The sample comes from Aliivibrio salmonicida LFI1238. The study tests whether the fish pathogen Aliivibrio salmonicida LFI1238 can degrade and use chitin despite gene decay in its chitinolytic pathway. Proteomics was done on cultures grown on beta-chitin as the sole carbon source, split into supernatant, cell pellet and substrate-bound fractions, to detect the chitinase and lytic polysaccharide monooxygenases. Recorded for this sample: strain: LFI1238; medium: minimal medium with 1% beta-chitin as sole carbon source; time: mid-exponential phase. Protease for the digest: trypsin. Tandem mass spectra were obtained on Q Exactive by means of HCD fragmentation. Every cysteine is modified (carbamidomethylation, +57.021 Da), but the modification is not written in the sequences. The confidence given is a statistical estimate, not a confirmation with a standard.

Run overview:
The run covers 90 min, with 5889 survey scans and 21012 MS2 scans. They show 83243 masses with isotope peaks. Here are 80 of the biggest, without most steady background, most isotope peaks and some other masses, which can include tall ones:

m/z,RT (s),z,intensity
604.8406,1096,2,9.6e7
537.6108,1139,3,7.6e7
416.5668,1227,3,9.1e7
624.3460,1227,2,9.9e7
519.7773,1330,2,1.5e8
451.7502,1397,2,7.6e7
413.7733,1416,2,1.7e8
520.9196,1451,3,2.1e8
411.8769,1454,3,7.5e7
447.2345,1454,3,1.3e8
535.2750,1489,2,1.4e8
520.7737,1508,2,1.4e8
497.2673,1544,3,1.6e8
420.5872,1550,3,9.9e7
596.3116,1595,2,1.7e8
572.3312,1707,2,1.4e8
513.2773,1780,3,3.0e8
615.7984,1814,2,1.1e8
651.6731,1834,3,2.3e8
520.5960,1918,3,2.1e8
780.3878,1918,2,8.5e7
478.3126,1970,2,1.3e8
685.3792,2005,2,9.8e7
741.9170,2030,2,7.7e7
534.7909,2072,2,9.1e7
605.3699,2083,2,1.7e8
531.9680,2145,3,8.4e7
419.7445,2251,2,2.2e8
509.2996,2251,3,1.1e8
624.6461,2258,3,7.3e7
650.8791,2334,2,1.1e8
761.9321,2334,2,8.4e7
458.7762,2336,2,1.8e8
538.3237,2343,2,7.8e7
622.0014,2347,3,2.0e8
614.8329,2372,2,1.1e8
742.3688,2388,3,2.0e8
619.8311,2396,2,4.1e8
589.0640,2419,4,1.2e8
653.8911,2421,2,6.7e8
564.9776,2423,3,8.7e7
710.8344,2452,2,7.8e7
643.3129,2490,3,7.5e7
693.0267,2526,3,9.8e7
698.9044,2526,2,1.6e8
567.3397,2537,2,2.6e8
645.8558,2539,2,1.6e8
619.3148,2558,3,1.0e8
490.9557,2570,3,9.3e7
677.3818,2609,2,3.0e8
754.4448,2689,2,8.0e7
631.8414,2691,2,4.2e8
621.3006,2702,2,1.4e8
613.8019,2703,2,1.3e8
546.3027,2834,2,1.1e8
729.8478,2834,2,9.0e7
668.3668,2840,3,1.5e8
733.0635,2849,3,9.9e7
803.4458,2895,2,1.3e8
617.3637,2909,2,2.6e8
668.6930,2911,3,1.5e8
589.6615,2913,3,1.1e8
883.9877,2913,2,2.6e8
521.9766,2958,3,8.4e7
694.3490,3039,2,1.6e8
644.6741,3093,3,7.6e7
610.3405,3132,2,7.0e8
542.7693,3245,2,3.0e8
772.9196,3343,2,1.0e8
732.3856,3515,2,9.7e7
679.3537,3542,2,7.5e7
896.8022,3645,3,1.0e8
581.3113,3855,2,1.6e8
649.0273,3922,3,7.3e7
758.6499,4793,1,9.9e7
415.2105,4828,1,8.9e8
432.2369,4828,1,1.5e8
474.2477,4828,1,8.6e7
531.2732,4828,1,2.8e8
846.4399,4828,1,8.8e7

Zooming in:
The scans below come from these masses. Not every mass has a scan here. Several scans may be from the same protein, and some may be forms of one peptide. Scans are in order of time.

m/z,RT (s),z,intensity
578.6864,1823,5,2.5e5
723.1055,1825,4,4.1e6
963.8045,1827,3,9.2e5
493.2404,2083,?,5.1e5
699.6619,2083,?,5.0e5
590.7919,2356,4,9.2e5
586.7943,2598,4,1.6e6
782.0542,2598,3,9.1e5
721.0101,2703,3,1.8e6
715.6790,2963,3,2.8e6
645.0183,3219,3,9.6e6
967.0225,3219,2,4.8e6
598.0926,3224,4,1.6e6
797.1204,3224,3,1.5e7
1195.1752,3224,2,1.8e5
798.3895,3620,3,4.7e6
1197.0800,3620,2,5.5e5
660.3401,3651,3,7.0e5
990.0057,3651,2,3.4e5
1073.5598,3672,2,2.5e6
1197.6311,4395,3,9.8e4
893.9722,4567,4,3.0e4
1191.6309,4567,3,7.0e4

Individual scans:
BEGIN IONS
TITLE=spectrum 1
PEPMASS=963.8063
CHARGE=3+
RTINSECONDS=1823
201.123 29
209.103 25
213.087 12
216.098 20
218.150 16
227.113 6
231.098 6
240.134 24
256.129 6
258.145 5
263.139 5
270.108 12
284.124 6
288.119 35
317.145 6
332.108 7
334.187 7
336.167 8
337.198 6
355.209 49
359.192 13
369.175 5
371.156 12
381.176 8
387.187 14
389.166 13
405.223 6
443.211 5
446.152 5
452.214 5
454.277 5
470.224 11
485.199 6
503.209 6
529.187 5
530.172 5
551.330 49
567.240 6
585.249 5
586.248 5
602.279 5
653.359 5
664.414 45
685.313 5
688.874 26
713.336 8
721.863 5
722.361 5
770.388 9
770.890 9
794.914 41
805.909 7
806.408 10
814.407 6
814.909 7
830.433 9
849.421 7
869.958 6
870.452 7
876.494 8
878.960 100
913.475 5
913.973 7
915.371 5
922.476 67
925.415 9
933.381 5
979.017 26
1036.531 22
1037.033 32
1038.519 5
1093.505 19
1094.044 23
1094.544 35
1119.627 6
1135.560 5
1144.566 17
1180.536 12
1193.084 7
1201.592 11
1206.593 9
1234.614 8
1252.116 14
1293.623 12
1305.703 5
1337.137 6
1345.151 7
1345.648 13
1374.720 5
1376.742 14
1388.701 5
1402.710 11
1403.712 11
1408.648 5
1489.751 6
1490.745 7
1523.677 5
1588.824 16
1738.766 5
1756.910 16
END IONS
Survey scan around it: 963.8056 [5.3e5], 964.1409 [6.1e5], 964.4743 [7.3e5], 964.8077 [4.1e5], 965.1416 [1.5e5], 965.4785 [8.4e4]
Ranked matches:
  VTGETNTDDLSPAPDAWSRPDIPVHAK (prob. 99%)
Source protein: Aconitate hydratase B (acnB, B6EL27)
Peak identities: 201.123 (b2); 209.103 (internal HA); 213.087 (internal PD); 216.098 (internal TN); 218.150 (y2); 231.098 (internal ET); 240.134 (b3-H2O); 256.129 (internal SPA); 258.145 (b3); 270.108 (internal TGE-H2O); 284.124 (internal APD); 288.119 (internal TGE); 317.145 (internal TNT); 332.108 (internal TDD); 334.187 (internal PVH); 337.198 (y3-H2O); 355.209 (y3); 359.192 (a4); 369.175 (b4-H2O); 381.176 (internal PAPD); 387.187 (b4); 389.166 (internal TGET); 405.223 (internal PVHA); 446.152 (internal NTDD); 452.214 (internal PAPDA); 454.277 (y4); 470.224 (b5-H2O); 551.330 (y5); 585.249 (b6-NH3); 602.279 (b6); 653.359 (y11++); 664.414 (y6); 685.313 (b7-H2O); 688.874 (y12++); 713.336 (internal PDAWSR); 794.914 (y14++); 830.433 (y15++); 869.958 (y16-H2O++); 870.452 (y16-NH3++); 876.494 (y8); 878.960 (y16++); 913.475 (y17-H2O++); 913.973 (y17-H2O++ isotope); 915.371 (b9-H2O); 922.476 (y17++); 933.381 (b9); 979.017 (y18++); 1036.531 (y19++); 1037.033 (y19++ isotope); 1094.044 (y20++); 1094.544 (y20++ isotope); 1119.627 (y10); 1135.560 (y21-H2O++); 1144.566 (y21++); 1193.084 (y22-NH3++); 1201.592 (y22++); 1252.116 (y23++); 1305.703 (y11); 1345.151 (y25++); 1345.648 (y25++ isotope); 1376.742 (y12); 1588.824 (y14); 1756.910 (y16)

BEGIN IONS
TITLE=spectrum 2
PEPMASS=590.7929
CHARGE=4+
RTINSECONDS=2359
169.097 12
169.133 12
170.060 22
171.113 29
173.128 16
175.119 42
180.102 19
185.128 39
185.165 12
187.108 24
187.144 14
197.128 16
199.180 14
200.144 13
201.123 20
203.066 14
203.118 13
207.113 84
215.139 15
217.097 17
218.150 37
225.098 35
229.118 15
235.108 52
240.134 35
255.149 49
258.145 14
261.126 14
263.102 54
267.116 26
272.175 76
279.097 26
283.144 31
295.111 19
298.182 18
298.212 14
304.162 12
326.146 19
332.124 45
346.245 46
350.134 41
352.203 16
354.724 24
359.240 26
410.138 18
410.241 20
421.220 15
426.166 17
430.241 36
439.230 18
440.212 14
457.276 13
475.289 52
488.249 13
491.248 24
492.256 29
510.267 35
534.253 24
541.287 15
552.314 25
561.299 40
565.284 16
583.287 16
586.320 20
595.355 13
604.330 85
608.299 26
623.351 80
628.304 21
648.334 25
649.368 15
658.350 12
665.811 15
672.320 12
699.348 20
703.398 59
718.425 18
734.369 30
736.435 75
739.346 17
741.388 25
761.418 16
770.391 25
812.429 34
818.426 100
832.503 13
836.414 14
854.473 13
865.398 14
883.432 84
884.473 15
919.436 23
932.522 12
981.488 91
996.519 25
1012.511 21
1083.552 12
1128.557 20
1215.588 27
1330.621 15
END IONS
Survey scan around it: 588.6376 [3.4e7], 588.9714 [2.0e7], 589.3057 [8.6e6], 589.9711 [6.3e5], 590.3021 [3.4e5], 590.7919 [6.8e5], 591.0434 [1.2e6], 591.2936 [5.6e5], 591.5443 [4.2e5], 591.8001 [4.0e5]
Ranked matches:
  ALSHTLLM[Oxidation]FDSFYDVEEKAK (prob. 99%)
Source protein: Aconitate hydratase B (acnB, B6EL27)
Peak identities: 185.128 (b2); 201.123 (y2-NH3); 218.150 (y2); 326.146 (internal SHT); 332.124 (internal FDS-H2O); 346.245 (y3); 350.134 (internal FDS); 352.203 (y6++); 410.138 (internal M[Oxidation]FD); 426.166 (internal FYD); 439.230 (internal LSHT); 457.276 (y4-H2O); 475.289 (y4); 491.248 (y8++); 492.256 (b5-H2O); 510.267 (b5); 586.320 (y5-H2O); 595.355 (a6); 604.330 (y5); 608.299 (y10++); 623.351 (b6); 665.811 (y11++); 703.398 (y6); 718.425 (b7-H2O); 736.435 (b7); 739.346 (y12++); 818.426 (y7); 981.488 (y8); 1128.557 (y9); 1215.588 (y10); 1330.621 (y11)

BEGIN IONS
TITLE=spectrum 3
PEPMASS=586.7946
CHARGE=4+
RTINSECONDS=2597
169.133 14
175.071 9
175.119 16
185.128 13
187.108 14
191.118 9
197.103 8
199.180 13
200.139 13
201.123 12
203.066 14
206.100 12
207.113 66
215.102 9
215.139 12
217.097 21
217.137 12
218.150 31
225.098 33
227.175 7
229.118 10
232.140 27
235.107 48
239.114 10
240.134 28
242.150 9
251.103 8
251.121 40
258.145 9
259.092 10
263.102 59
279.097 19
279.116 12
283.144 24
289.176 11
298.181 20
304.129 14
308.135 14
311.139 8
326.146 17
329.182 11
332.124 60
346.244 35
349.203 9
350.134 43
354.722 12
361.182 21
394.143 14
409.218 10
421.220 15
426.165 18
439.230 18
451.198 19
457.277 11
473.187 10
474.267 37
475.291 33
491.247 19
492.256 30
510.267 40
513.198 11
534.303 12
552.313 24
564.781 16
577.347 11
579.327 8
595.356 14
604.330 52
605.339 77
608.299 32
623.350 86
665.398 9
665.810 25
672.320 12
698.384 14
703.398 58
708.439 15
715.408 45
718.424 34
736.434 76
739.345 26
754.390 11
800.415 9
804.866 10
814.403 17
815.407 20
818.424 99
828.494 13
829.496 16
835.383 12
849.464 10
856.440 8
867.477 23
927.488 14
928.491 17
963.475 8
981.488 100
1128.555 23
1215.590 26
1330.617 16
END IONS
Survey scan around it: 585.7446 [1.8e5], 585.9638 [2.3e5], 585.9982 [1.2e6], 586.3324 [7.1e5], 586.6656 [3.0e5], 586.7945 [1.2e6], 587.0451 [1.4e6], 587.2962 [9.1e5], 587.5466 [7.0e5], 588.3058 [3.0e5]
Compared with scan 2, this peptide measures about 15.99 Da lighter. Recurring here: that scan's y8, y8++, y9, y10, y10++, y11, y11++ and y12++.
Ranked matches:
  ALSHTLLMFDSFYDVEEKAK (prob. 99%)
Source protein: Aconitate hydratase B (acnB, B6EL27)
Peak identities: 175.071 (internal DS-CO); 185.128 (b2); 187.108 (internal DV-CO); 197.103 (internal SH-CO); 199.180 (internal LL-CO); 200.139 (y2-H2O); 201.123 (y2-NH3); 203.066 (internal DS); 207.113 (internal SF-CO); 215.102 (internal DV); 215.139 (internal TL); 217.097 (internal SF-H2O); 218.150 (y2); 225.098 (internal SH); 227.175 (internal LL); 229.118 (internal VE); 235.107 (internal SF); 239.114 (internal HT); 240.134 (internal EK-H2O); 251.103 (internal YD-CO); 251.121 (internal MF-CO); 258.145 (internal EK); 259.092 (internal EE); 263.102 (internal FD); 279.097 (internal YD); 279.116 (internal MF); 283.144 (internal FY-CO); 308.135 (internal SHT-H2O); 311.139 (internal FY); 326.146 (internal SHT); 329.182 (internal EKA); 332.124 (internal FDS-H2O); 346.244 (y3); 350.134 (internal FDS); 394.143 (internal MFD); 409.218 (b4); 426.165 (internal FYD); 439.230 (internal LSHT); 457.277 (y4-H2O); 473.187 (internal DVEE); 475.291 (y4); 491.247 (y8++); 492.256 (b5-H2O); 510.267 (b5); 513.198 (internal DSFY); 564.781 (y9++); 595.356 (a6); 604.330 (y5); 605.339 (b6-H2O); 608.299 (y10++); 623.350 (b6); 665.810 (y11++); 703.398 (y6); 708.439 (a7); 718.424 (b7-H2O); 736.434 (b7); 739.345 (y12++); 800.415 (y7-H2O); 804.866 (y13++); 818.424 (y7); 849.464 (b8-H2O); 867.477 (b8); 963.475 (y8-H2O); 981.488 (y8); 1128.555 (y9); 1215.590 (y10); 1330.617 (y11)
Another precursor seems to contribute: IKGNTGENLLQLLEGR [z=3] - 175.119 (y1); 232.140 (y2); 361.182 (y3); 474.267 (y4); 715.408 (y6); 814.403 (b8); 828.494 (y7); 927.488 (b9)

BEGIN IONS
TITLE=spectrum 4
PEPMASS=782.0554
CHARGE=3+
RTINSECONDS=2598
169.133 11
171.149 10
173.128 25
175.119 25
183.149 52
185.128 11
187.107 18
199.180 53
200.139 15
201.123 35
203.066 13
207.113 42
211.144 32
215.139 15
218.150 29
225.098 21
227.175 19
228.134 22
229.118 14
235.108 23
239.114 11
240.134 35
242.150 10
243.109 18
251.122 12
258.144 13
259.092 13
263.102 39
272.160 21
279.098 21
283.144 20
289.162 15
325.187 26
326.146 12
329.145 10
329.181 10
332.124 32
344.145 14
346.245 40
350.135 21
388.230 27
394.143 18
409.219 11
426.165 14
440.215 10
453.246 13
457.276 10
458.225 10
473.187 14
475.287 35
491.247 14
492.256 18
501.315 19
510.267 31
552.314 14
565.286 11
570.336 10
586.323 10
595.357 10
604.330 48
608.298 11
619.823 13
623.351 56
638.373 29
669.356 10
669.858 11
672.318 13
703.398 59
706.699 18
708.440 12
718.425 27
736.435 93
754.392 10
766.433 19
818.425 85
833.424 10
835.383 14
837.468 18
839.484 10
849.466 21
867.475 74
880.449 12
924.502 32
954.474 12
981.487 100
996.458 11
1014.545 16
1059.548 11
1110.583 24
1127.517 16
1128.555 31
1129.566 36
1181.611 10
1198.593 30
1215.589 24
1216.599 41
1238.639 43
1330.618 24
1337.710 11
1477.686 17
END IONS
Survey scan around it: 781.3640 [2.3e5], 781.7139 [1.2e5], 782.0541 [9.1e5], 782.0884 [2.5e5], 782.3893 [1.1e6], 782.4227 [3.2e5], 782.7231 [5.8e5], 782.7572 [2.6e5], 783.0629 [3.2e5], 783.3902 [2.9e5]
Same neutral mass as scan 3, at another charge and at about the same time. The peaks in common include that scan's y6, y7, y8, y8++, y9, y10, y10++ and y11.
Ranked matches:
  ALSHTLLMFDSFYDVEEKAK (prob. 99%)
Source protein: Aconitate hydratase B (acnB, B6EL27)
Peak identities: 185.128 (b2); 200.139 (y2-H2O); 201.123 (y2-NH3); 203.066 (internal DS); 207.113 (internal SF-CO); 215.139 (internal TL); 218.150 (y2); 225.098 (internal SH); 229.118 (internal VE); 235.108 (internal SF); 239.114 (internal HT); 240.134 (internal EK-H2O); 258.144 (internal EK); 259.092 (internal EE); 263.102 (internal FD); 272.160 (b3); 279.098 (internal YD); 326.146 (internal SHT); 329.181 (internal EKA); 332.124 (internal FDS-H2O); 344.145 (internal DVE); 346.245 (y3); 350.135 (internal FDS); 394.143 (internal MFD); 409.219 (b4); 426.165 (internal FYD); 457.276 (y4-H2O); 458.225 (internal EEKA); 473.187 (internal DVEE); 475.287 (y4); 491.247 (y8++); 492.256 (b5-H2O); 510.267 (b5); 565.286 (b10++); 586.323 (y5-H2O); 595.357 (a6); 604.330 (y5); 608.298 (y10++); 623.351 (b6); 703.398 (y6); 708.440 (a7); 718.425 (b7-H2O); 736.435 (b7); 818.425 (y7); 839.484 (a8); 849.466 (b8-H2O); 867.475 (b8); 981.487 (y8); 1014.545 (b9); 1128.555 (y9); 1129.566 (b10); 1198.593 (b11-H2O); 1215.589 (y10); 1216.599 (b11); 1330.618 (y11); 1477.686 (y12)
Another precursor seems to contribute: LIPLNQAEQVGAWSAQHIVNR [z=3] - 175.119 (y1); 227.175 (b2); 289.162 (y2); 388.230 (y3); 501.315 (y4); 638.373 (y5); 766.433 (y6); 837.468 (y7); 924.502 (y8); 1110.583 (y9); 1181.611 (y10); 1238.639 (y11); 1337.710 (y12)

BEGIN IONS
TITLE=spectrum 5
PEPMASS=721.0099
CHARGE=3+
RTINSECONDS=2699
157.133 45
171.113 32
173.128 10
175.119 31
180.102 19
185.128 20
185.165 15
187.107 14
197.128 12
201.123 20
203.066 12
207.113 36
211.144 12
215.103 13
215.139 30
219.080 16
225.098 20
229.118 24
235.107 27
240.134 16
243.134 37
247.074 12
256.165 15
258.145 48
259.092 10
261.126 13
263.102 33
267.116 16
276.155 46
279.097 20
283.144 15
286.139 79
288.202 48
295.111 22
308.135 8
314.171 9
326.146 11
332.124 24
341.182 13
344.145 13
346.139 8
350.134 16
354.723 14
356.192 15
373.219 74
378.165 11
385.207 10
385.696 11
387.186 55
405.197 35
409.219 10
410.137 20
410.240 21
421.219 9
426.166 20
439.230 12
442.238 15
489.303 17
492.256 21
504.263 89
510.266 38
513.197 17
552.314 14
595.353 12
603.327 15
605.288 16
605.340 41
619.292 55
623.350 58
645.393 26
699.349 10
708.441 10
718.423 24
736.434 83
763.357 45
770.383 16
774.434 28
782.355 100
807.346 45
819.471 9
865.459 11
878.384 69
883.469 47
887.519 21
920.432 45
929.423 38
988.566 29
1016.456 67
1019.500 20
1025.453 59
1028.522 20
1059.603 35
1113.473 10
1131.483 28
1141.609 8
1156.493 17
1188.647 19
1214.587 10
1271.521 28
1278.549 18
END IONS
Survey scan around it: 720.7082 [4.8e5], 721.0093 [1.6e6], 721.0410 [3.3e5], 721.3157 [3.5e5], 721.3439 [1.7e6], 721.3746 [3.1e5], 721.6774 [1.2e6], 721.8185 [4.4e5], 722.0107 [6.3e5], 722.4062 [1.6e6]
Relative to scan 2, this peptide measures about 199.13 Da lighter. Shared peaks include that scan's b2, b5, b6 and b7. Moved by the same mass: that scan's y4 to 276.155 (y2 here), y5 to 405.197 (y3 here), y6 to 504.263 (y4 here), y7 to 619.292 (y5 here), y8 to 782.355 (y6 here).
Ranked matches:
  ALSHTLLM[Oxidation]FDSFYDVEEK (prob. 99%)
Source protein: Aconitate hydratase B (acnB, B6EL27)
Peak identities: 157.133 (a2); 185.128 (b2); 258.145 (y2-H2O); 276.155 (y2); 308.135 (internal SHT-H2O); 326.146 (internal SHT); 332.124 (internal FDS-H2O); 344.145 (internal DVE); 350.134 (internal FDS); 378.165 (internal YDV); 387.186 (y3-H2O); 405.197 (y3); 409.219 (b4); 410.137 (internal M[Oxidation]FD); 426.166 (internal FYD); 439.230 (internal LSHT); 442.238 (b8++); 492.256 (b5-H2O); 504.263 (y4); 510.266 (b5); 513.197 (internal DSFY); 595.353 (a6); 605.340 (b6-H2O); 619.292 (y5); 623.350 (b6); 708.441 (a7); 718.423 (b7-H2O); 736.434 (b7); 782.355 (y6); 819.471 (b8-CH4SO); 865.459 (b8-H2O); 883.469 (b8); 929.423 (y7); 1016.456 (y8); 1113.473 (y9-H2O); 1131.483 (y9); 1214.587 (b11-H2O); 1278.549 (y10)

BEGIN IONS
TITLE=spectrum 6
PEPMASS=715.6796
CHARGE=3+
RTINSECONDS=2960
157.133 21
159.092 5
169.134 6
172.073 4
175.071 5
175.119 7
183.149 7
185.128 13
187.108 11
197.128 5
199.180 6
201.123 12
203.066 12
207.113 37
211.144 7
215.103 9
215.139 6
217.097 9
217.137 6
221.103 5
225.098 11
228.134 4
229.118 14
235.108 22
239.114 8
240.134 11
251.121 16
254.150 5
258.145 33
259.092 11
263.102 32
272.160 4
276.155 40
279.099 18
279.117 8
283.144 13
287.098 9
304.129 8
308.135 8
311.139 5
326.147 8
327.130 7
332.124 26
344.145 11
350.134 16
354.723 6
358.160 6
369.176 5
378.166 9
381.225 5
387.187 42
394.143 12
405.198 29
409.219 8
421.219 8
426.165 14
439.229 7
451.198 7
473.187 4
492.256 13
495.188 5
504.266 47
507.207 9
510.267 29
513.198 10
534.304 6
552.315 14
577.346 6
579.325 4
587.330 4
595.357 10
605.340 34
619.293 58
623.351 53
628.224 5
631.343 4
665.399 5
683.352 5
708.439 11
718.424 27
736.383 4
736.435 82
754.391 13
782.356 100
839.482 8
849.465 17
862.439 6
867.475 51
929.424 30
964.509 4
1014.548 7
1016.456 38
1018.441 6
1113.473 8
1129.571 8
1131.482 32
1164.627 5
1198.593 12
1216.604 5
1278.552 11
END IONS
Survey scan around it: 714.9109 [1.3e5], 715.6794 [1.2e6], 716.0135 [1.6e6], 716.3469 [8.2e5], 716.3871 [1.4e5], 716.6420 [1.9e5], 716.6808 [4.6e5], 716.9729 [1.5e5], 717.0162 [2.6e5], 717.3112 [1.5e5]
Relative to scan 5, the neutral mass is about 15.99 Da lighter. Recurring here: scan 5's y3, y4, y5, y6, y7, y8, y9 and y10. Moved by the same mass: that scan's b8 to 867.475.
Ranked matches:
  ALSHTLLMFDSFYDVEEK (prob. 99%)
Source protein: Aconitate hydratase B (acnB, B6EL27)
Peak identities: 157.133 (a2); 175.071 (internal DS-CO); 185.128 (b2); 187.108 (internal DV-CO); 197.128 (internal TL-H2O); 201.123 (internal LS); 203.066 (internal DS); 207.113 (internal SF-CO); 215.103 (internal DV); 215.139 (internal TL); 217.097 (internal SF-H2O); 221.103 (internal HT-H2O); 225.098 (internal SH); 229.118 (internal VE); 235.108 (internal SF); 239.114 (internal HT); 251.121 (internal MF-CO); 254.150 (b3-H2O); 258.145 (y2-H2O); 259.092 (internal EE); 263.102 (internal FD); 272.160 (b3); 276.155 (y2); 279.099 (internal YD); 279.117 (internal MF); 283.144 (internal FY-CO); 308.135 (internal SHT-H2O); 311.139 (internal FY); 326.147 (internal SHT); 332.124 (internal FDS-H2O); 344.145 (internal DVE); 350.134 (internal FDS); 358.160 (internal VEE); 378.166 (internal YDV); 381.225 (a4); 387.187 (y3-H2O); 394.143 (internal MFD); 405.198 (y3); 409.219 (b4); 426.165 (internal FYD); 439.229 (internal LSHT); 473.187 (internal DVEE); 492.256 (b5-H2O); 504.266 (y4); 507.207 (internal YDVE); 510.267 (b5); 513.198 (internal DSFY); 595.357 (a6); 605.340 (b6-H2O); 619.293 (y5); 623.351 (b6); 708.439 (a7); 718.424 (b7-H2O); 736.435 (b7); 782.356 (y6); 839.482 (a8); 849.465 (b8-H2O); 867.475 (b8); 929.424 (y7); 1014.548 (b9); 1016.456 (y8); 1113.473 (y9-H2O); 1129.571 (b10); 1131.482 (y9); 1198.593 (b11-H2O); 1216.604 (b11); 1278.552 (y10)

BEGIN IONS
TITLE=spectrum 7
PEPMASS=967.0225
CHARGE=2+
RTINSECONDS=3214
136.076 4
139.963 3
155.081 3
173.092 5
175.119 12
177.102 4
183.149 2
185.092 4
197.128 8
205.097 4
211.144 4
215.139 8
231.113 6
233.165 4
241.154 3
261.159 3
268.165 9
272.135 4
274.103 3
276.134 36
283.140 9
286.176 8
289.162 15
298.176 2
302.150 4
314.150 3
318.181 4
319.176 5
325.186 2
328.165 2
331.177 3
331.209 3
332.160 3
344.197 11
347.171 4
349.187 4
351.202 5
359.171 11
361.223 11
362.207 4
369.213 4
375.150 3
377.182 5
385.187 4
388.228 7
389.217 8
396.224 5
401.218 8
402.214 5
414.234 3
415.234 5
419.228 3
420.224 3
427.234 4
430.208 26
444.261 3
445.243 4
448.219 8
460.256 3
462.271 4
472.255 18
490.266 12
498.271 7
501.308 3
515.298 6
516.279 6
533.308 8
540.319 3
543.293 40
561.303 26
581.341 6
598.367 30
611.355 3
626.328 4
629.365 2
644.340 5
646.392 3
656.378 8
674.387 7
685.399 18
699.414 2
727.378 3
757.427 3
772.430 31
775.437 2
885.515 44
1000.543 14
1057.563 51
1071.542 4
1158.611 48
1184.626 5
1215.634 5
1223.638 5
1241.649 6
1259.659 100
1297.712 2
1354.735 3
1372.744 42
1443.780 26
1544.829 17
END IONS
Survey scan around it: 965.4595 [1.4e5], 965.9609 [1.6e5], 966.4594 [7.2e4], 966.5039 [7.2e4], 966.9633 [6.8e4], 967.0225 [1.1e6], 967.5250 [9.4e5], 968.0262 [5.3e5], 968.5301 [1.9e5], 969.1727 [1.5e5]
Ranked matches:
  AGFLTAITTGDISSPLVNR (prob. 99%)
Source protein: Aconitate hydratase B (acnB, B6EL27)
Peak identities: 155.081 (internal TA-H2O); 173.092 (internal TA); 175.119 (y1); 177.102 (internal GF-CO); 183.149 (internal PL-CO); 185.092 (internal SP); 205.097 (internal GF); 211.144 (internal PL); 233.165 (internal FL-CO); 261.159 (internal FL); 268.165 (internal LTA-H2O); 272.135 (y2-NH3); 274.103 (internal TGD); 276.134 (b3); 286.176 (internal LTA); 289.162 (y2); 298.176 (internal SPL); 318.181 (internal GFL); 344.197 (internal FLT-H2O); 361.223 (a4); 362.207 (internal FLT); 375.150 (internal TTGD); 388.228 (y3); 389.217 (b4); 419.228 (internal GFLT); 462.271 (a5); 472.255 (b5-H2O); 490.266 (b5); 533.308 (a6); 543.293 (b6-H2O); 561.303 (b6); 581.341 (y5-NH3); 598.367 (y5); 646.392 (a7); 656.378 (b7-H2O); 674.387 (b7); 685.399 (y6); 757.427 (b8-H2O); 772.430 (y7); 775.437 (b8); 885.515 (y8); 1000.543 (y9); 1057.563 (y10); 1158.611 (y11); 1241.649 (y12-H2O); 1259.659 (y12); 1354.735 (y13-H2O); 1372.744 (y13); 1443.780 (y14); 1544.829 (y15)
Another precursor seems to contribute: ITGDTFIIADADGLVTGPR [z=2] - 215.139 (b2); 699.414 (y7); 1071.542 (y11); 1184.626 (y12); 1297.712 (y13)

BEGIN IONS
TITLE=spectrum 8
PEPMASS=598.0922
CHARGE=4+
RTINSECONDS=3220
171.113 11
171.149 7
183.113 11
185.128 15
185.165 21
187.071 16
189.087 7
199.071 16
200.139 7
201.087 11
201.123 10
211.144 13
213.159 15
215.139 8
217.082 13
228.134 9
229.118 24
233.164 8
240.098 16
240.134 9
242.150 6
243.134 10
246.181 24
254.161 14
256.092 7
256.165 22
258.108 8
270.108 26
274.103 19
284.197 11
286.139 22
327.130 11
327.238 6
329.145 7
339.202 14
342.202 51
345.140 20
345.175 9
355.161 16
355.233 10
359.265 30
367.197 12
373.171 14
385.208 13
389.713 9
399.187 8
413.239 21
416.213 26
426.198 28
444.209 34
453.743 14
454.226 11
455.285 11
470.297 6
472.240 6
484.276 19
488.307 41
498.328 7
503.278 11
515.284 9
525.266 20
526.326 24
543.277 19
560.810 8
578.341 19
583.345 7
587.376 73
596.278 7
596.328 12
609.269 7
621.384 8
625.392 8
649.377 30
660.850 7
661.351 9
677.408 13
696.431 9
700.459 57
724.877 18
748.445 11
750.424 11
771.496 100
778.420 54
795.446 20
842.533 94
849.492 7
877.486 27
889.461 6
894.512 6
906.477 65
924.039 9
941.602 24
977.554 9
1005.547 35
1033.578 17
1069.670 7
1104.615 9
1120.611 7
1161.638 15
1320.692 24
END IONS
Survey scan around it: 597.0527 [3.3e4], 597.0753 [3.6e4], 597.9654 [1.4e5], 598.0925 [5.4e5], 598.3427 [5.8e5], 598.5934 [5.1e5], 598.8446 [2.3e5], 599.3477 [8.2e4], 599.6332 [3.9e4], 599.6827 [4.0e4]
Ranked matches:
  ASEGVVPRPLNAEQVAALVELVK (prob. 99%)
Source protein: Aconitate hydratase B (acnB, B6EL27)
Peak identities: 171.113 (internal VA); 185.128 (internal AL); 185.165 (internal LV-CO); 187.071 (internal EG); 189.087 (internal SE-CO); 199.071 (internal SE-H2O); 200.139 (internal LN-CO); 201.087 (internal AE); 201.123 (internal VE-CO); 211.144 (internal PL); 213.159 (internal LV); 215.139 (internal EL-CO); 217.082 (internal SE); 228.134 (internal LN); 229.118 (internal VE); 240.098 (internal EQ-H2O); 242.150 (internal VAA); 243.134 (internal EL); 246.181 (y2); 254.161 (internal PR); 256.092 (internal SEG-H2O); 256.165 (internal GVV); 258.108 (internal EQ); 270.108 (b3-H2O); 274.103 (internal SEG); 284.197 (internal ALV); 286.139 (internal EGV); 327.130 (b4-H2O); 329.145 (internal AEQ); 342.202 (internal LVE); 345.140 (b4); 355.233 (internal VAAL); 359.265 (y3); 373.171 (internal SEGV); 385.208 (internal EGVV); 389.713 (b8-H2O++); 413.239 (internal ALVE); 416.213 (a5); 426.198 (b5-H2O); 444.209 (b5); 455.285 (internal LVEL); 470.297 (y4-H2O); 488.307 (y4); 515.284 (a6); 525.266 (b6-H2O); 526.326 (y10-H2O++); 543.277 (b6); 560.810 (b11++); 578.341 (internal PRPLN); 587.376 (y5); 596.328 (b12++); 649.377 (internal PRPLNA); 660.850 (b13++); 661.351 (b13++ isotope); 700.459 (y6); 724.877 (b14++); 771.496 (y7); 778.420 (b8-H2O); 842.533 (y8); 924.039 (y17++); 941.602 (y9); 1069.670 (y10); 1120.611 (b11); 1320.692 (b13)

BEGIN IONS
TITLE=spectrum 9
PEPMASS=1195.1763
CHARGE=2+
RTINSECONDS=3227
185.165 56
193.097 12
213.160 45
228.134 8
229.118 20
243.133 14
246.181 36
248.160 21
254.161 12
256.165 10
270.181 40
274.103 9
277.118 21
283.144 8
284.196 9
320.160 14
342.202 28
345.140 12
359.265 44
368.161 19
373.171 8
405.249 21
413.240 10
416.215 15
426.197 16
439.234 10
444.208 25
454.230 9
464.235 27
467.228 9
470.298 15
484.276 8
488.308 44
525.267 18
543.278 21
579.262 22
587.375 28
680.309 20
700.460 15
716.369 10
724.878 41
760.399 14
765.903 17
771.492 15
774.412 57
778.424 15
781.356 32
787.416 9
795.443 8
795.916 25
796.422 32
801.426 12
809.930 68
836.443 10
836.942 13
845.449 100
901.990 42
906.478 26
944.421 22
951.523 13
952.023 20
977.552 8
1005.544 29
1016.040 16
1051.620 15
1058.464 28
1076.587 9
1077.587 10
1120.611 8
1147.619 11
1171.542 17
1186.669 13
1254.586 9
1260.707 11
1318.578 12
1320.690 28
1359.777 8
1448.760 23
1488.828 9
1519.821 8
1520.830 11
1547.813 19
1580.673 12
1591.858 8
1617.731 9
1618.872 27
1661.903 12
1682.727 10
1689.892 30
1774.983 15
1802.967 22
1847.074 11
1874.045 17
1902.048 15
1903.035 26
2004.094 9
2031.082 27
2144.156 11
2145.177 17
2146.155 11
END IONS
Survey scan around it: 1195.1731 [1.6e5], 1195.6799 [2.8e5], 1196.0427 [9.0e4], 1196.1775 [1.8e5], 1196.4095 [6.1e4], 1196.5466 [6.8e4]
The same neutral mass as scan 8, at another charge and at about the same time. Recurring here: scan 8's b13, b14++, y2, y3, y4, y5, y6 and y7.
Ranked matches:
  ASEGVVPRPLNAEQVAALVELVK (prob. 99%)
Source protein: Aconitate hydratase B (acnB, B6EL27)
Peak identities: 185.165 (internal LV-CO); 213.160 (internal LV); 228.134 (internal LN); 229.118 (internal VE); 243.133 (internal EL); 246.181 (y2); 254.161 (internal PR); 256.165 (internal GVV); 274.103 (internal SEG); 284.196 (internal ALV); 342.202 (internal LVE); 345.140 (b4); 359.265 (y3); 373.171 (internal SEGV); 413.240 (internal ALVE); 416.215 (a5); 426.197 (b5-H2O); 444.208 (b5); 470.298 (y4-H2O); 488.308 (y4); 525.267 (b6-H2O); 543.278 (b6); 587.375 (y5); 700.460 (y6); 716.369 (b14-NH3++); 724.878 (b14++); 765.903 (b15-NH3++); 771.492 (y7); 774.412 (b15++); 778.424 (b8-H2O); 809.930 (b16++); 836.443 (b17-H2O++); 836.942 (b17-NH3++); 845.449 (b17++); 901.990 (b18++); 951.523 (b19++); 952.023 (b19++ isotope); 1016.040 (b20++); 1051.620 (y20++); 1120.611 (b11); 1186.669 (precursor-NH3++); 1320.690 (b13); 1448.760 (b14); 1519.821 (a15); 1520.830 (a15 isotope); 1547.813 (b15); 1661.903 (a17); 1689.892 (b17); 1774.983 (a18); 1802.967 (b18); 1847.074 (y17); 1874.045 (a19); 1902.048 (b19); 1903.035 (b19 isotope); 2031.082 (b20); 2144.156 (b21)

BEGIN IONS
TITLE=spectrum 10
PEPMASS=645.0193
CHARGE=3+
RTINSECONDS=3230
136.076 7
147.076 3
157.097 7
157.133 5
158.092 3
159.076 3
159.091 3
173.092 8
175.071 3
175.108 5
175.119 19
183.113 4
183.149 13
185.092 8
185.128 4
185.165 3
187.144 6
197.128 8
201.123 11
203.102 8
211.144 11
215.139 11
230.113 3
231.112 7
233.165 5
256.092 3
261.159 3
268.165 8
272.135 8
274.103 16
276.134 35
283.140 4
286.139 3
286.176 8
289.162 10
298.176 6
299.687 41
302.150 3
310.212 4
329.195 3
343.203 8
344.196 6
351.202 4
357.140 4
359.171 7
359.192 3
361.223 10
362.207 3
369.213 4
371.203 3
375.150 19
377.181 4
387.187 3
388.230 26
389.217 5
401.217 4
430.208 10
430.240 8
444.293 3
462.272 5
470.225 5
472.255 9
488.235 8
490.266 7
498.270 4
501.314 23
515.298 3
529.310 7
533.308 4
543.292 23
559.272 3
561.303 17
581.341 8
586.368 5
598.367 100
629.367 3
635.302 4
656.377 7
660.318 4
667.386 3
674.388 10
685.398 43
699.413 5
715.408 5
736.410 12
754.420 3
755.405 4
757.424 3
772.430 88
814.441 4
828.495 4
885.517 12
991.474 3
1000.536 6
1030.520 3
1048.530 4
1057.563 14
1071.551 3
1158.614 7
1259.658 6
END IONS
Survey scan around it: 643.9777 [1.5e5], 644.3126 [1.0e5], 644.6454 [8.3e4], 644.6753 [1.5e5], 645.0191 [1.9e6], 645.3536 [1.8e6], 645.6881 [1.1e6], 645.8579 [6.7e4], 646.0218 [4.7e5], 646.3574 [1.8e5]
Same neutral mass as scan 7, in a different charge state and at about the same time. The peaks in common include scan 7's y5, y6, y7, y8, y9, y10, y11 and y12.
Ranked matches:
  AGFLTAITTGDISSPLVNR (prob. 99%)
Source protein: Aconitate hydratase B (acnB, B6EL27)
Peak identities: 147.076 (internal SS-CO); 157.097 (internal SP-CO); 157.133 (internal AI-CO); 158.092 (y1-NH3); 159.076 (internal TG); 173.092 (internal TA); 175.071 (internal SS); 175.108 (internal TT-CO); 175.119 (y1); 183.113 (internal IS-H2O); 183.149 (internal PL-CO); 185.092 (internal SP); 185.128 (internal AI); 187.144 (internal LT-CO); 197.128 (internal LT-H2O); 201.123 (internal IS); 203.102 (internal TT); 211.144 (internal PL); 215.139 (internal LT); 233.165 (internal FL-CO); 256.092 (internal TGD-H2O); 261.159 (internal FL); 268.165 (internal LTA-H2O); 272.135 (y2-NH3); 274.103 (internal TGD); 276.134 (b3); 286.139 (internal GDI); 286.176 (internal LTA); 289.162 (y2); 298.176 (internal SPL); 299.687 (y5++); 310.212 (internal PLV); 343.203 (y6++); 344.196 (internal FLT-H2O); 361.223 (a4); 362.207 (internal FLT); 371.203 (b4-H2O); 375.150 (internal TTGD); 387.187 (internal TGDI); 388.230 (y3); 389.217 (b4); 462.272 (a5); 472.255 (b5-H2O); 490.266 (b5); 501.314 (y4); 533.308 (a6); 543.292 (b6-H2O); 561.303 (b6); 581.341 (y5-NH3); 598.367 (y5); 656.377 (b7-H2O); 667.386 (y6-H2O); 674.388 (b7); 685.398 (y6); 754.420 (y7-H2O); 755.405 (y7-NH3); 757.424 (b8-H2O); 772.430 (y7); 885.517 (y8); 1000.536 (y9); 1030.520 (b11-H2O); 1048.530 (b11); 1057.563 (y10); 1158.614 (y11); 1259.658 (y12)
Another precursor seems to contribute: KDITEEFQILEGGLLAR [z=3] - 586.368 (y6); 715.408 (y7); 828.495 (y8); 991.474 (b8)

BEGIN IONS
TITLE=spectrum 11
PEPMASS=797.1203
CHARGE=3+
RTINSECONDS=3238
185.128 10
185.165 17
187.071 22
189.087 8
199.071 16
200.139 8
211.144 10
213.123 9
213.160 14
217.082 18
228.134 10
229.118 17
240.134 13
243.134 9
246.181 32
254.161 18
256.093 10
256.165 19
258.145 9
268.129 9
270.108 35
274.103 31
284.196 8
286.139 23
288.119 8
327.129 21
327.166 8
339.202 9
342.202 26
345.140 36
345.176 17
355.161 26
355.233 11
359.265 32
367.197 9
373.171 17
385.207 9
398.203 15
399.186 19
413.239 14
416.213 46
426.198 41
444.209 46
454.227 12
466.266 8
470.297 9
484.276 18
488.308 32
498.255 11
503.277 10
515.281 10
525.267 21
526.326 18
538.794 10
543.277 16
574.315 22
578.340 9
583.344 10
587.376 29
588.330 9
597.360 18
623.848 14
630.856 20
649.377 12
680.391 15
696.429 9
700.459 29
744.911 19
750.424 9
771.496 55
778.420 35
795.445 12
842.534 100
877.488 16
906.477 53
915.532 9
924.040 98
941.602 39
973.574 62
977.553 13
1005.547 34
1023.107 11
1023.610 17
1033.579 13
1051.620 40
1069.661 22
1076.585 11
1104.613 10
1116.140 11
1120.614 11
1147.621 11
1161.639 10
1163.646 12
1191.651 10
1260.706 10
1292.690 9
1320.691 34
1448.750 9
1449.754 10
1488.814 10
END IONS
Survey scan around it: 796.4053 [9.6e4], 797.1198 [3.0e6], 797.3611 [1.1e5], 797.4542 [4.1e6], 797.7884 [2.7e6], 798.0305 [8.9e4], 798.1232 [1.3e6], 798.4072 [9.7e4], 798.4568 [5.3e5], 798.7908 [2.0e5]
The same neutral mass as scan 8, at another charge and at about the same time. The peaks in common include that scan's y4, y5, y6, y7, y8, y9, y10 and y17++.
Ranked matches:
  ASEGVVPRPLNAEQVAALVELVK (prob. 99%)
Source protein: Aconitate hydratase B (acnB, B6EL27)
Peak identities: 185.128 (internal AL); 185.165 (internal LV-CO); 187.071 (internal EG); 189.087 (internal SE-CO); 199.071 (internal SE-H2O); 200.139 (internal LN-CO); 211.144 (internal PL); 213.160 (internal LV); 217.082 (internal SE); 228.134 (internal LN); 229.118 (internal VE); 243.134 (internal EL); 246.181 (y2); 254.161 (internal PR); 256.093 (internal SEG-H2O); 256.165 (internal GVV); 268.129 (internal EGV-H2O); 270.108 (b3-H2O); 274.103 (internal SEG); 284.196 (internal ALV); 286.139 (internal EGV); 288.119 (b3); 327.129 (b4-H2O); 342.202 (internal LVE); 345.140 (b4); 355.233 (internal VAAL); 359.265 (y3); 373.171 (internal SEGV); 385.207 (internal EGVV); 413.239 (internal ALVE); 416.213 (a5); 426.198 (b5-H2O); 444.209 (b5); 470.297 (y4-H2O); 488.308 (y4); 515.281 (a6); 525.267 (b6-H2O); 526.326 (y10-H2O++); 543.277 (b6); 578.340 (internal PRPLN); 587.376 (y5); 649.377 (internal PRPLNA); 700.459 (y6); 771.496 (y7); 778.420 (b8-H2O); 842.534 (y8); 915.532 (y17-NH3++); 924.040 (y17++); 941.602 (y9); 973.574 (y18++); 1023.107 (y19++); 1023.610 (y19++ isotope); 1051.620 (y20++); 1069.661 (y10); 1116.140 (y21++); 1120.614 (b11); 1163.646 (a12); 1191.651 (b12); 1292.690 (a13); 1320.691 (b13); 1448.750 (b14); 1449.754 (b14 isotope)

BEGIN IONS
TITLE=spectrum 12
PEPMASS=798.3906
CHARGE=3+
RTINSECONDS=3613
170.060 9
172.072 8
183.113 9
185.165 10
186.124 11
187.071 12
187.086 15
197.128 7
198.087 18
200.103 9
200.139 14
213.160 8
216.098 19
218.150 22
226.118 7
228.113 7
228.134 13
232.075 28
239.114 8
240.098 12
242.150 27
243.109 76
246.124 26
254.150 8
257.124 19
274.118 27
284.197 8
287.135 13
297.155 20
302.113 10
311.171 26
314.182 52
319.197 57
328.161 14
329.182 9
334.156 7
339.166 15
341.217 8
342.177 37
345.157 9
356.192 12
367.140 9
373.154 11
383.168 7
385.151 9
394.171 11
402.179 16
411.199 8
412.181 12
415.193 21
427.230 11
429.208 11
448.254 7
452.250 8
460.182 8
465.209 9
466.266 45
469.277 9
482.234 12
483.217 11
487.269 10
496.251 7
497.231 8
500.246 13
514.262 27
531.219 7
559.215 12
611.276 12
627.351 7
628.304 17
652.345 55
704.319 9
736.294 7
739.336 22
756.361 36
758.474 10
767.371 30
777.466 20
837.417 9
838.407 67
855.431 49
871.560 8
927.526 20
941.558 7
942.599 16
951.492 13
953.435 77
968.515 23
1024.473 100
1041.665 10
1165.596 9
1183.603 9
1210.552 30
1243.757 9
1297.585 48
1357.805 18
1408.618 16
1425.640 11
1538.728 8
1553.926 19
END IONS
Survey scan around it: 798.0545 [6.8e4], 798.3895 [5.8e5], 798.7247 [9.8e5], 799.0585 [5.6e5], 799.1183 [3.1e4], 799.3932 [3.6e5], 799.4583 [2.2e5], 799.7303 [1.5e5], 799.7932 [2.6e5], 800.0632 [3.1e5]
Ranked matches:
  AGNVSAQQVIQSWADADWFTAK (prob. 99%)
Source protein: Aconitate hydratase B (acnB, B6EL27)
Peak identities: 172.072 (internal GN); 185.165 (internal VI-CO); 187.071 (internal AD); 198.087 (internal QS-H2O); 200.103 (internal AQ); 200.139 (y2-H2O); 213.160 (internal VI); 216.098 (internal QS); 218.150 (y2); 228.134 (internal QV); 242.150 (internal IQ); 243.109 (b3); 246.124 (internal SW-CO); 257.124 (internal QQ); 274.118 (internal SW); 287.135 (internal SAQ); 302.113 (internal DW); 311.171 (internal IQS-H2O); 314.182 (a4); 319.197 (y3); 328.161 (internal AQQ); 329.182 (internal IQS); 334.156 (internal WF); 341.217 (internal QVI); 342.177 (b4); 345.157 (internal SWA); 356.192 (internal QQV); 402.179 (internal QSW); 411.199 (b5-H2O); 412.181 (b5-NH3); 415.193 (internal SAQQ); 427.230 (internal AQQV); 429.208 (b5); 448.254 (y4-H2O); 460.182 (internal SWAD); 466.266 (y4); 469.277 (internal QQVI); 482.234 (b6-H2O); 483.217 (b6-NH3); 500.246 (b6); 611.276 (b7-NH3); 628.304 (b7); 652.345 (y5); 704.319 (y12-H2O++); 739.336 (b8-NH3); 756.361 (b8); 767.371 (y6); 837.417 (b9-H2O); 838.407 (y7); 855.431 (b9); 951.492 (b10-NH3); 953.435 (y8); 968.515 (b10); 1024.473 (y9); 1165.596 (b12-H2O); 1183.603 (b12); 1210.552 (y10); 1297.585 (y11); 1408.618 (y12-NH3); 1425.640 (y12); 1538.728 (y13)

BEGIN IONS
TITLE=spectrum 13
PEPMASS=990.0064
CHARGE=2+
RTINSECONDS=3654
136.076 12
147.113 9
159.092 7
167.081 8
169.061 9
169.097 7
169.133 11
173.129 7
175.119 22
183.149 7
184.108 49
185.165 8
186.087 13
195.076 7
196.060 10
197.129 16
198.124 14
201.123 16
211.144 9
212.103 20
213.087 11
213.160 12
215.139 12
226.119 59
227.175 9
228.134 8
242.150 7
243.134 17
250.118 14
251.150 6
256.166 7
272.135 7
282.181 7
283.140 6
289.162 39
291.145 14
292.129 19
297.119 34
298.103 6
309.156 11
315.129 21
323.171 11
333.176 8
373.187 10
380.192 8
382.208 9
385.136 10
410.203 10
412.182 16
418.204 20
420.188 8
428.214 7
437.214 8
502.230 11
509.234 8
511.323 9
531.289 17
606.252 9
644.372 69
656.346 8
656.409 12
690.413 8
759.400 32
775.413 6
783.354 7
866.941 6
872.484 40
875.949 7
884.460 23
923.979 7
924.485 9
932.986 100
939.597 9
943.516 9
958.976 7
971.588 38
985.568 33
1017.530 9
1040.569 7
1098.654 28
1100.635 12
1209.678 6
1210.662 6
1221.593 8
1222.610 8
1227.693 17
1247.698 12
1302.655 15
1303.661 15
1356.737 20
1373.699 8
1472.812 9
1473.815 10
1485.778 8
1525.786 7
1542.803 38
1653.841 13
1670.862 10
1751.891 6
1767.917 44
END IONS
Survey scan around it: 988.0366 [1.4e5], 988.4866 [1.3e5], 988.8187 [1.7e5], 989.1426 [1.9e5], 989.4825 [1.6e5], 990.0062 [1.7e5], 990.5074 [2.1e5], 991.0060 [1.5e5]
Ranked matches:
  NPPQGEEELLLDLLENR (prob. 99%)
Source protein: Aconitate hydratase B (acnB, B6EL27)
Peak identities: 175.119 (y1); 184.108 (a2); 186.087 (internal QG); 195.076 (b2-NH3); 198.124 (internal PQ-CO); 212.103 (b2); 215.139 (internal EL-CO); 226.119 (internal PQ); 227.175 (internal LL); 243.134 (internal EL); 272.135 (y2-NH3); 283.140 (internal PQG); 289.162 (y2); 291.145 (b3-H2O); 292.129 (b3-NH3); 297.119 (internal QGE-H2O); 309.156 (b3); 315.129 (internal QGE); 323.171 (internal PPQ); 380.192 (internal PPQG); 412.182 (internal PQGE); 418.204 (y3); 420.188 (b4-NH3); 437.214 (b4); 509.234 (internal PPQGE); 531.289 (y4); 606.252 (b6-NH3); 644.372 (y5); 759.400 (y6); 872.484 (y7); 875.949 (y15-NH3++); 884.460 (y15++); 923.979 (y16-H2O++); 924.485 (y16-H2O++ isotope); 932.986 (y16++); 985.568 (y8); 1098.654 (y9); 1209.678 (y10-H2O); 1210.662 (y10-NH3); 1227.693 (y10); 1356.737 (y11); 1485.778 (y12); 1525.786 (y13-NH3); 1542.803 (y13); 1653.841 (y14-NH3); 1670.862 (y14); 1767.917 (y15)

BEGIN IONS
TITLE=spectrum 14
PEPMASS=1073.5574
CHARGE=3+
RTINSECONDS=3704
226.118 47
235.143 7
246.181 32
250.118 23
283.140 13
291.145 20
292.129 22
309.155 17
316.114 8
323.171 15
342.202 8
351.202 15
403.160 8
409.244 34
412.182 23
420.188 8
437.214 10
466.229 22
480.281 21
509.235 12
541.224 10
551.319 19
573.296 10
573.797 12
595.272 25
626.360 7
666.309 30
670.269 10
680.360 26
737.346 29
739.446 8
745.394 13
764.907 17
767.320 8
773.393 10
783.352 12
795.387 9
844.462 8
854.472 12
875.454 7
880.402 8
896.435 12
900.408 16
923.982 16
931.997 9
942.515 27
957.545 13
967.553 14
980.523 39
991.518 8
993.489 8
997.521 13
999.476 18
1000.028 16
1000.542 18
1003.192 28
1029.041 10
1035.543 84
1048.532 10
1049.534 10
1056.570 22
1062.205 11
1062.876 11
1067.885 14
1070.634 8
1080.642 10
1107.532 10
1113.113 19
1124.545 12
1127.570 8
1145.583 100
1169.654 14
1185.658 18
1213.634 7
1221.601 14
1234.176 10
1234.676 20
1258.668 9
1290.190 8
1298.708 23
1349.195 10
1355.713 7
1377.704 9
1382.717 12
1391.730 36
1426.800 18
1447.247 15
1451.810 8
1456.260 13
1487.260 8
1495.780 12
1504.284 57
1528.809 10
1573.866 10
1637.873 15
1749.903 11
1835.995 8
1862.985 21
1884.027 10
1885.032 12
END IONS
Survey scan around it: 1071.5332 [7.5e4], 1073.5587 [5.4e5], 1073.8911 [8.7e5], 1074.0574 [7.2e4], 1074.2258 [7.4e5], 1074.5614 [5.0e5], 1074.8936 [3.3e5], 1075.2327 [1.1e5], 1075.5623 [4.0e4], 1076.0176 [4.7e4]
Against scan 13, this peptide measures about 1239.65 Da heavier. Recurring here: scan 13's b3 and b4. Moved by the same mass, divided by the ion's charge: that scan's y2 to 1528.809 (y14 here), y5 to 1884.027 (y17 here), y15++ to 1504.284 (y27++ here).
Ranked matches:
  NPPQGEEELLLDLLENRIPPGVDEAAYVK (prob. 99%)
Source protein: Aconitate hydratase B (acnB, B6EL27)
Peak identities: 226.118 (internal PQ); 246.181 (y2); 283.140 (internal PQG); 291.145 (b3-H2O); 292.129 (b3-NH3); 309.155 (b3); 316.114 (internal GEE); 323.171 (internal PPQ); 342.202 (internal LLD); 351.202 (internal PPGV); 409.244 (y3); 412.182 (internal PQGE); 420.188 (b4-NH3); 437.214 (b4); 466.229 (internal PPGVD); 480.281 (y4); 509.235 (internal PPQGE); 541.224 (internal PQGEE); 551.319 (y5); 573.296 (y11++); 573.797 (y11++ isotope); 595.272 (internal PPGVDE); 670.269 (internal PQGEEE); 680.360 (y6); 764.907 (y14++); 795.387 (y7); 942.515 (y17++); 991.518 (y18-NH3++); 1000.028 (y18++); 1003.192 (y27+++); 1035.543 (y28+++); 1048.532 (y10); 1049.534 (y10 isotope); 1056.570 (y19++); 1067.885 (precursor-NH3+++); 1107.532 (b10); 1113.113 (y20++); 1127.570 (y11-H2O); 1145.583 (y11); 1169.654 (y21++); 1234.176 (y22++); 1234.676 (y22++ isotope); 1258.668 (y12); 1290.190 (y23-NH3++); 1298.708 (y23++); 1382.717 (y25-H2O++); 1391.730 (y25++); 1447.247 (y26-NH3++); 1495.780 (y27-NH3++); 1504.284 (y27++); 1528.809 (y14); 1884.027 (y17); 1885.032 (y17 isotope)

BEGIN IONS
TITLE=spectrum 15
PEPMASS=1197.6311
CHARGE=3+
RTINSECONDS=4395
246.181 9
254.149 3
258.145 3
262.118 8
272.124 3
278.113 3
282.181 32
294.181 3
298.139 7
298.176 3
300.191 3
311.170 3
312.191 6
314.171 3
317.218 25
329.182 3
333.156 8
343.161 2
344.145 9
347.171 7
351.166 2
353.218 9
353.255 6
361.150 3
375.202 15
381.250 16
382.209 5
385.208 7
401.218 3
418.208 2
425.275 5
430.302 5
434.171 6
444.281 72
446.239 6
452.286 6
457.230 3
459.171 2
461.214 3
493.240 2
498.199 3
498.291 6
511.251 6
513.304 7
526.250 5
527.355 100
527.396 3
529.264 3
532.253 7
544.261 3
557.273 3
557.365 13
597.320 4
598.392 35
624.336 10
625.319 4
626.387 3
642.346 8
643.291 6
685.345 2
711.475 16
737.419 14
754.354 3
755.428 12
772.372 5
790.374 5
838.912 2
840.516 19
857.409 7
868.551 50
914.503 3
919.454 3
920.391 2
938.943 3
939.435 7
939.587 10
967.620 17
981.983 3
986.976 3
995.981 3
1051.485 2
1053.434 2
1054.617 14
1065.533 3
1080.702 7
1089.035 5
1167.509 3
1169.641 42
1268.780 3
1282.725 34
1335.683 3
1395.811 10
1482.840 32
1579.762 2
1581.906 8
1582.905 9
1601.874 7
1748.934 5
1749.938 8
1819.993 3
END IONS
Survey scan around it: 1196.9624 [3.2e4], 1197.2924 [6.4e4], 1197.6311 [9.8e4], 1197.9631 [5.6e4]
Ranked matches:
  EKAAELLGTM[Oxidation]QGGYNIDSLVSLLDDVELAPIAVK with an M+2 precursor (prob. 99%)
Source protein: Aconitate hydratase B (acnB, B6EL27)
Peak identities: 246.181 (y2); 258.145 (b2); 272.124 (internal AAE); 278.113 (internal YN); 282.181 (internal LAP); 300.191 (y3-NH3); 311.170 (b3-H2O); 314.171 (internal AEL); 317.218 (y3); 329.182 (b3); 343.161 (internal NID); 344.145 (internal LDD); 353.218 (internal APIA); 381.250 (internal PIAV); 382.209 (b4-H2O); 385.208 (internal AAEL); 430.302 (y4); 434.171 (internal GTM[Oxidation]Q); 457.230 (internal LLDD); 459.171 (internal DDVE); 511.251 (b5-H2O); 527.355 (y5); 529.264 (b5); 598.392 (y6); 624.336 (b6-H2O); 625.319 (b6-NH3); 642.346 (b6); 711.475 (y7); 737.419 (b7-H2O); 755.428 (b7); 790.374 (b15++); 840.516 (y8); 938.943 (b18-H2O++); 939.435 (b18-NH3++); 939.587 (y9); 995.981 (b19-NH3++); 1054.617 (y10); 1089.035 (b21-NH3++); 1169.641 (y11); 1282.725 (y12); 1395.811 (y13); 1482.840 (y14); 1581.906 (y15); 1582.905 (y15 isotope)

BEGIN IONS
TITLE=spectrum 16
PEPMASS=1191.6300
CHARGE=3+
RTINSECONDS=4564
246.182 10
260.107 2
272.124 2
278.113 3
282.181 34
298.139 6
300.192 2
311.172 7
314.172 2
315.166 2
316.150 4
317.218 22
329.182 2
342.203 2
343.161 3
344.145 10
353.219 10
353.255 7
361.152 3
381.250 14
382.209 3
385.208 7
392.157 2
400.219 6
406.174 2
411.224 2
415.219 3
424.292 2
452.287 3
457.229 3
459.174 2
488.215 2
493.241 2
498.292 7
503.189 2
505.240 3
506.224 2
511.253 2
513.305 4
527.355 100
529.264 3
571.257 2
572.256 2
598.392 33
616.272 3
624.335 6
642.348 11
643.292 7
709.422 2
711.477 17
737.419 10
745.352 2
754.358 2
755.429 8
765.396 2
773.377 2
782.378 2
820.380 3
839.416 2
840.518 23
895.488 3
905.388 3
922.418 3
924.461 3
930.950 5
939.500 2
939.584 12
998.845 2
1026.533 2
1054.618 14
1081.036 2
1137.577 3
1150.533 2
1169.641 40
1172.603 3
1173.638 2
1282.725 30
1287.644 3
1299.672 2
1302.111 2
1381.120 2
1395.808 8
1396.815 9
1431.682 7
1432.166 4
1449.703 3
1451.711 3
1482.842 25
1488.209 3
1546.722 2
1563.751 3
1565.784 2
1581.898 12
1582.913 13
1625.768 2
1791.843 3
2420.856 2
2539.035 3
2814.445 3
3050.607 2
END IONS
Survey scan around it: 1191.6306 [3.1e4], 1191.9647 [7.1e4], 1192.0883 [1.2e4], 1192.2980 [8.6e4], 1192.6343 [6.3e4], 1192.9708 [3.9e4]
Ranked matches:
  EKAAELLGTMQGGYNIDSLVSLLDDVELAPIAVK (prob. 99%)
Source protein: Aconitate hydratase B (acnB, B6EL27)
Peak identities: 246.182 (y2); 260.107 (internal MQ); 272.124 (internal AAE); 278.113 (internal YN); 282.181 (internal LAP); 298.139 (internal IDS-H2O); 300.192 (y3-NH3); 311.172 (b3-H2O); 314.172 (internal AEL); 316.150 (internal IDS); 317.218 (y3); 329.182 (b3); 342.203 (internal LLD); 343.161 (internal NID); 344.145 (internal LDD); 353.219 (internal APIA); 361.152 (internal TMQ); 381.250 (internal PIAV); 382.209 (b4-H2O); 385.208 (internal AAEL); 392.157 (internal GGYN); 400.219 (b4); 406.174 (internal QGGY); 411.224 (internal ELAP); 415.219 (internal DSLV); 457.229 (internal LLDD); 459.174 (internal DDVE); 506.224 (internal YNID); 511.253 (b5-H2O); 527.355 (y5); 529.264 (b5); 598.392 (y6); 624.335 (b6-H2O); 642.348 (b6); 711.477 (y7); 737.419 (b7-H2O); 755.429 (b7); 773.377 (b15-H2O++); 782.378 (b15++); 840.518 (y8); 895.488 (b9-H2O); 930.950 (b18-H2O++); 939.584 (y9); 1026.533 (b10-H2O); 1054.618 (y10); 1081.036 (b21-NH3++); 1137.577 (b22-NH3++); 1169.641 (y11); 1172.603 (b11); 1282.725 (y12); 1395.808 (y13); 1396.815 (y13 isotope); 1449.703 (b14); 1482.842 (y14); 1546.722 (b15-NH3); 1563.751 (b15); 1581.898 (y15); 1582.913 (y15 isotope); 1791.843 (b17)

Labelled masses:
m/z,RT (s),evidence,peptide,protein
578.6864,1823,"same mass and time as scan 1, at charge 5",VTGETNTDDLSPAPDAWSRPDIPVHAK,acnB
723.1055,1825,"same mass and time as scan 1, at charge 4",VTGETNTDDLSPAPDAWSRPDIPVHAK,acnB
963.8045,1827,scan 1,VTGETNTDDLSPAPDAWSRPDIPVHAK,acnB
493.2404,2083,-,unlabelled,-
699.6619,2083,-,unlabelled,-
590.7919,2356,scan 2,ALSHTLLM[Oxidation]FDSFYDVEEKAK,acnB
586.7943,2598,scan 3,ALSHTLLMFDSFYDVEEKAK,acnB
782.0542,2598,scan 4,ALSHTLLMFDSFYDVEEKAK,acnB
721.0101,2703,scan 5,ALSHTLLM[Oxidation]FDSFYDVEEK,acnB
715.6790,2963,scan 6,ALSHTLLMFDSFYDVEEK,acnB
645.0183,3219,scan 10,AGFLTAITTGDISSPLVNR,acnB
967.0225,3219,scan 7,AGFLTAITTGDISSPLVNR,acnB
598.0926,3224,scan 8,ASEGVVPRPLNAEQVAALVELVK,acnB
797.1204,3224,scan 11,ASEGVVPRPLNAEQVAALVELVK,acnB
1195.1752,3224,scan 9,ASEGVVPRPLNAEQVAALVELVK,acnB
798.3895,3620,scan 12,AGNVSAQQVIQSWADADWFTAK,acnB
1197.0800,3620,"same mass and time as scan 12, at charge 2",AGNVSAQQVIQSWADADWFTAK,acnB
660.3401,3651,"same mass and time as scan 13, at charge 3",NPPQGEEELLLDLLENR,acnB
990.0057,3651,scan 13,NPPQGEEELLLDLLENR,acnB
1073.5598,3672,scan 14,NPPQGEEELLLDLLENRIPPGVDEAAYVK,acnB
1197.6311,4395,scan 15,EKAAELLGTM[Oxidation]QGGYNIDSLVSLLDDVELAPIAVK with an M+2 precursor,acnB
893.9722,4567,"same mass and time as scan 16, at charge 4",EKAAELLGTMQGGYNIDSLVSLLDDVELAPIAVK,acnB
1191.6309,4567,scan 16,EKAAELLGTMQGGYNIDSLVSLLDDVELAPIAVK,acnB

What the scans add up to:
- Scans 1, 2, 3, 4, 5, 6, 7, 8, 9, 10, 11, 12, 13, 14, 15 and 16: 9 peptides of Aconitate hydratase B (acnB, B6EL27). These scans cover residues 13-159 and 173-199 of its 862 residues.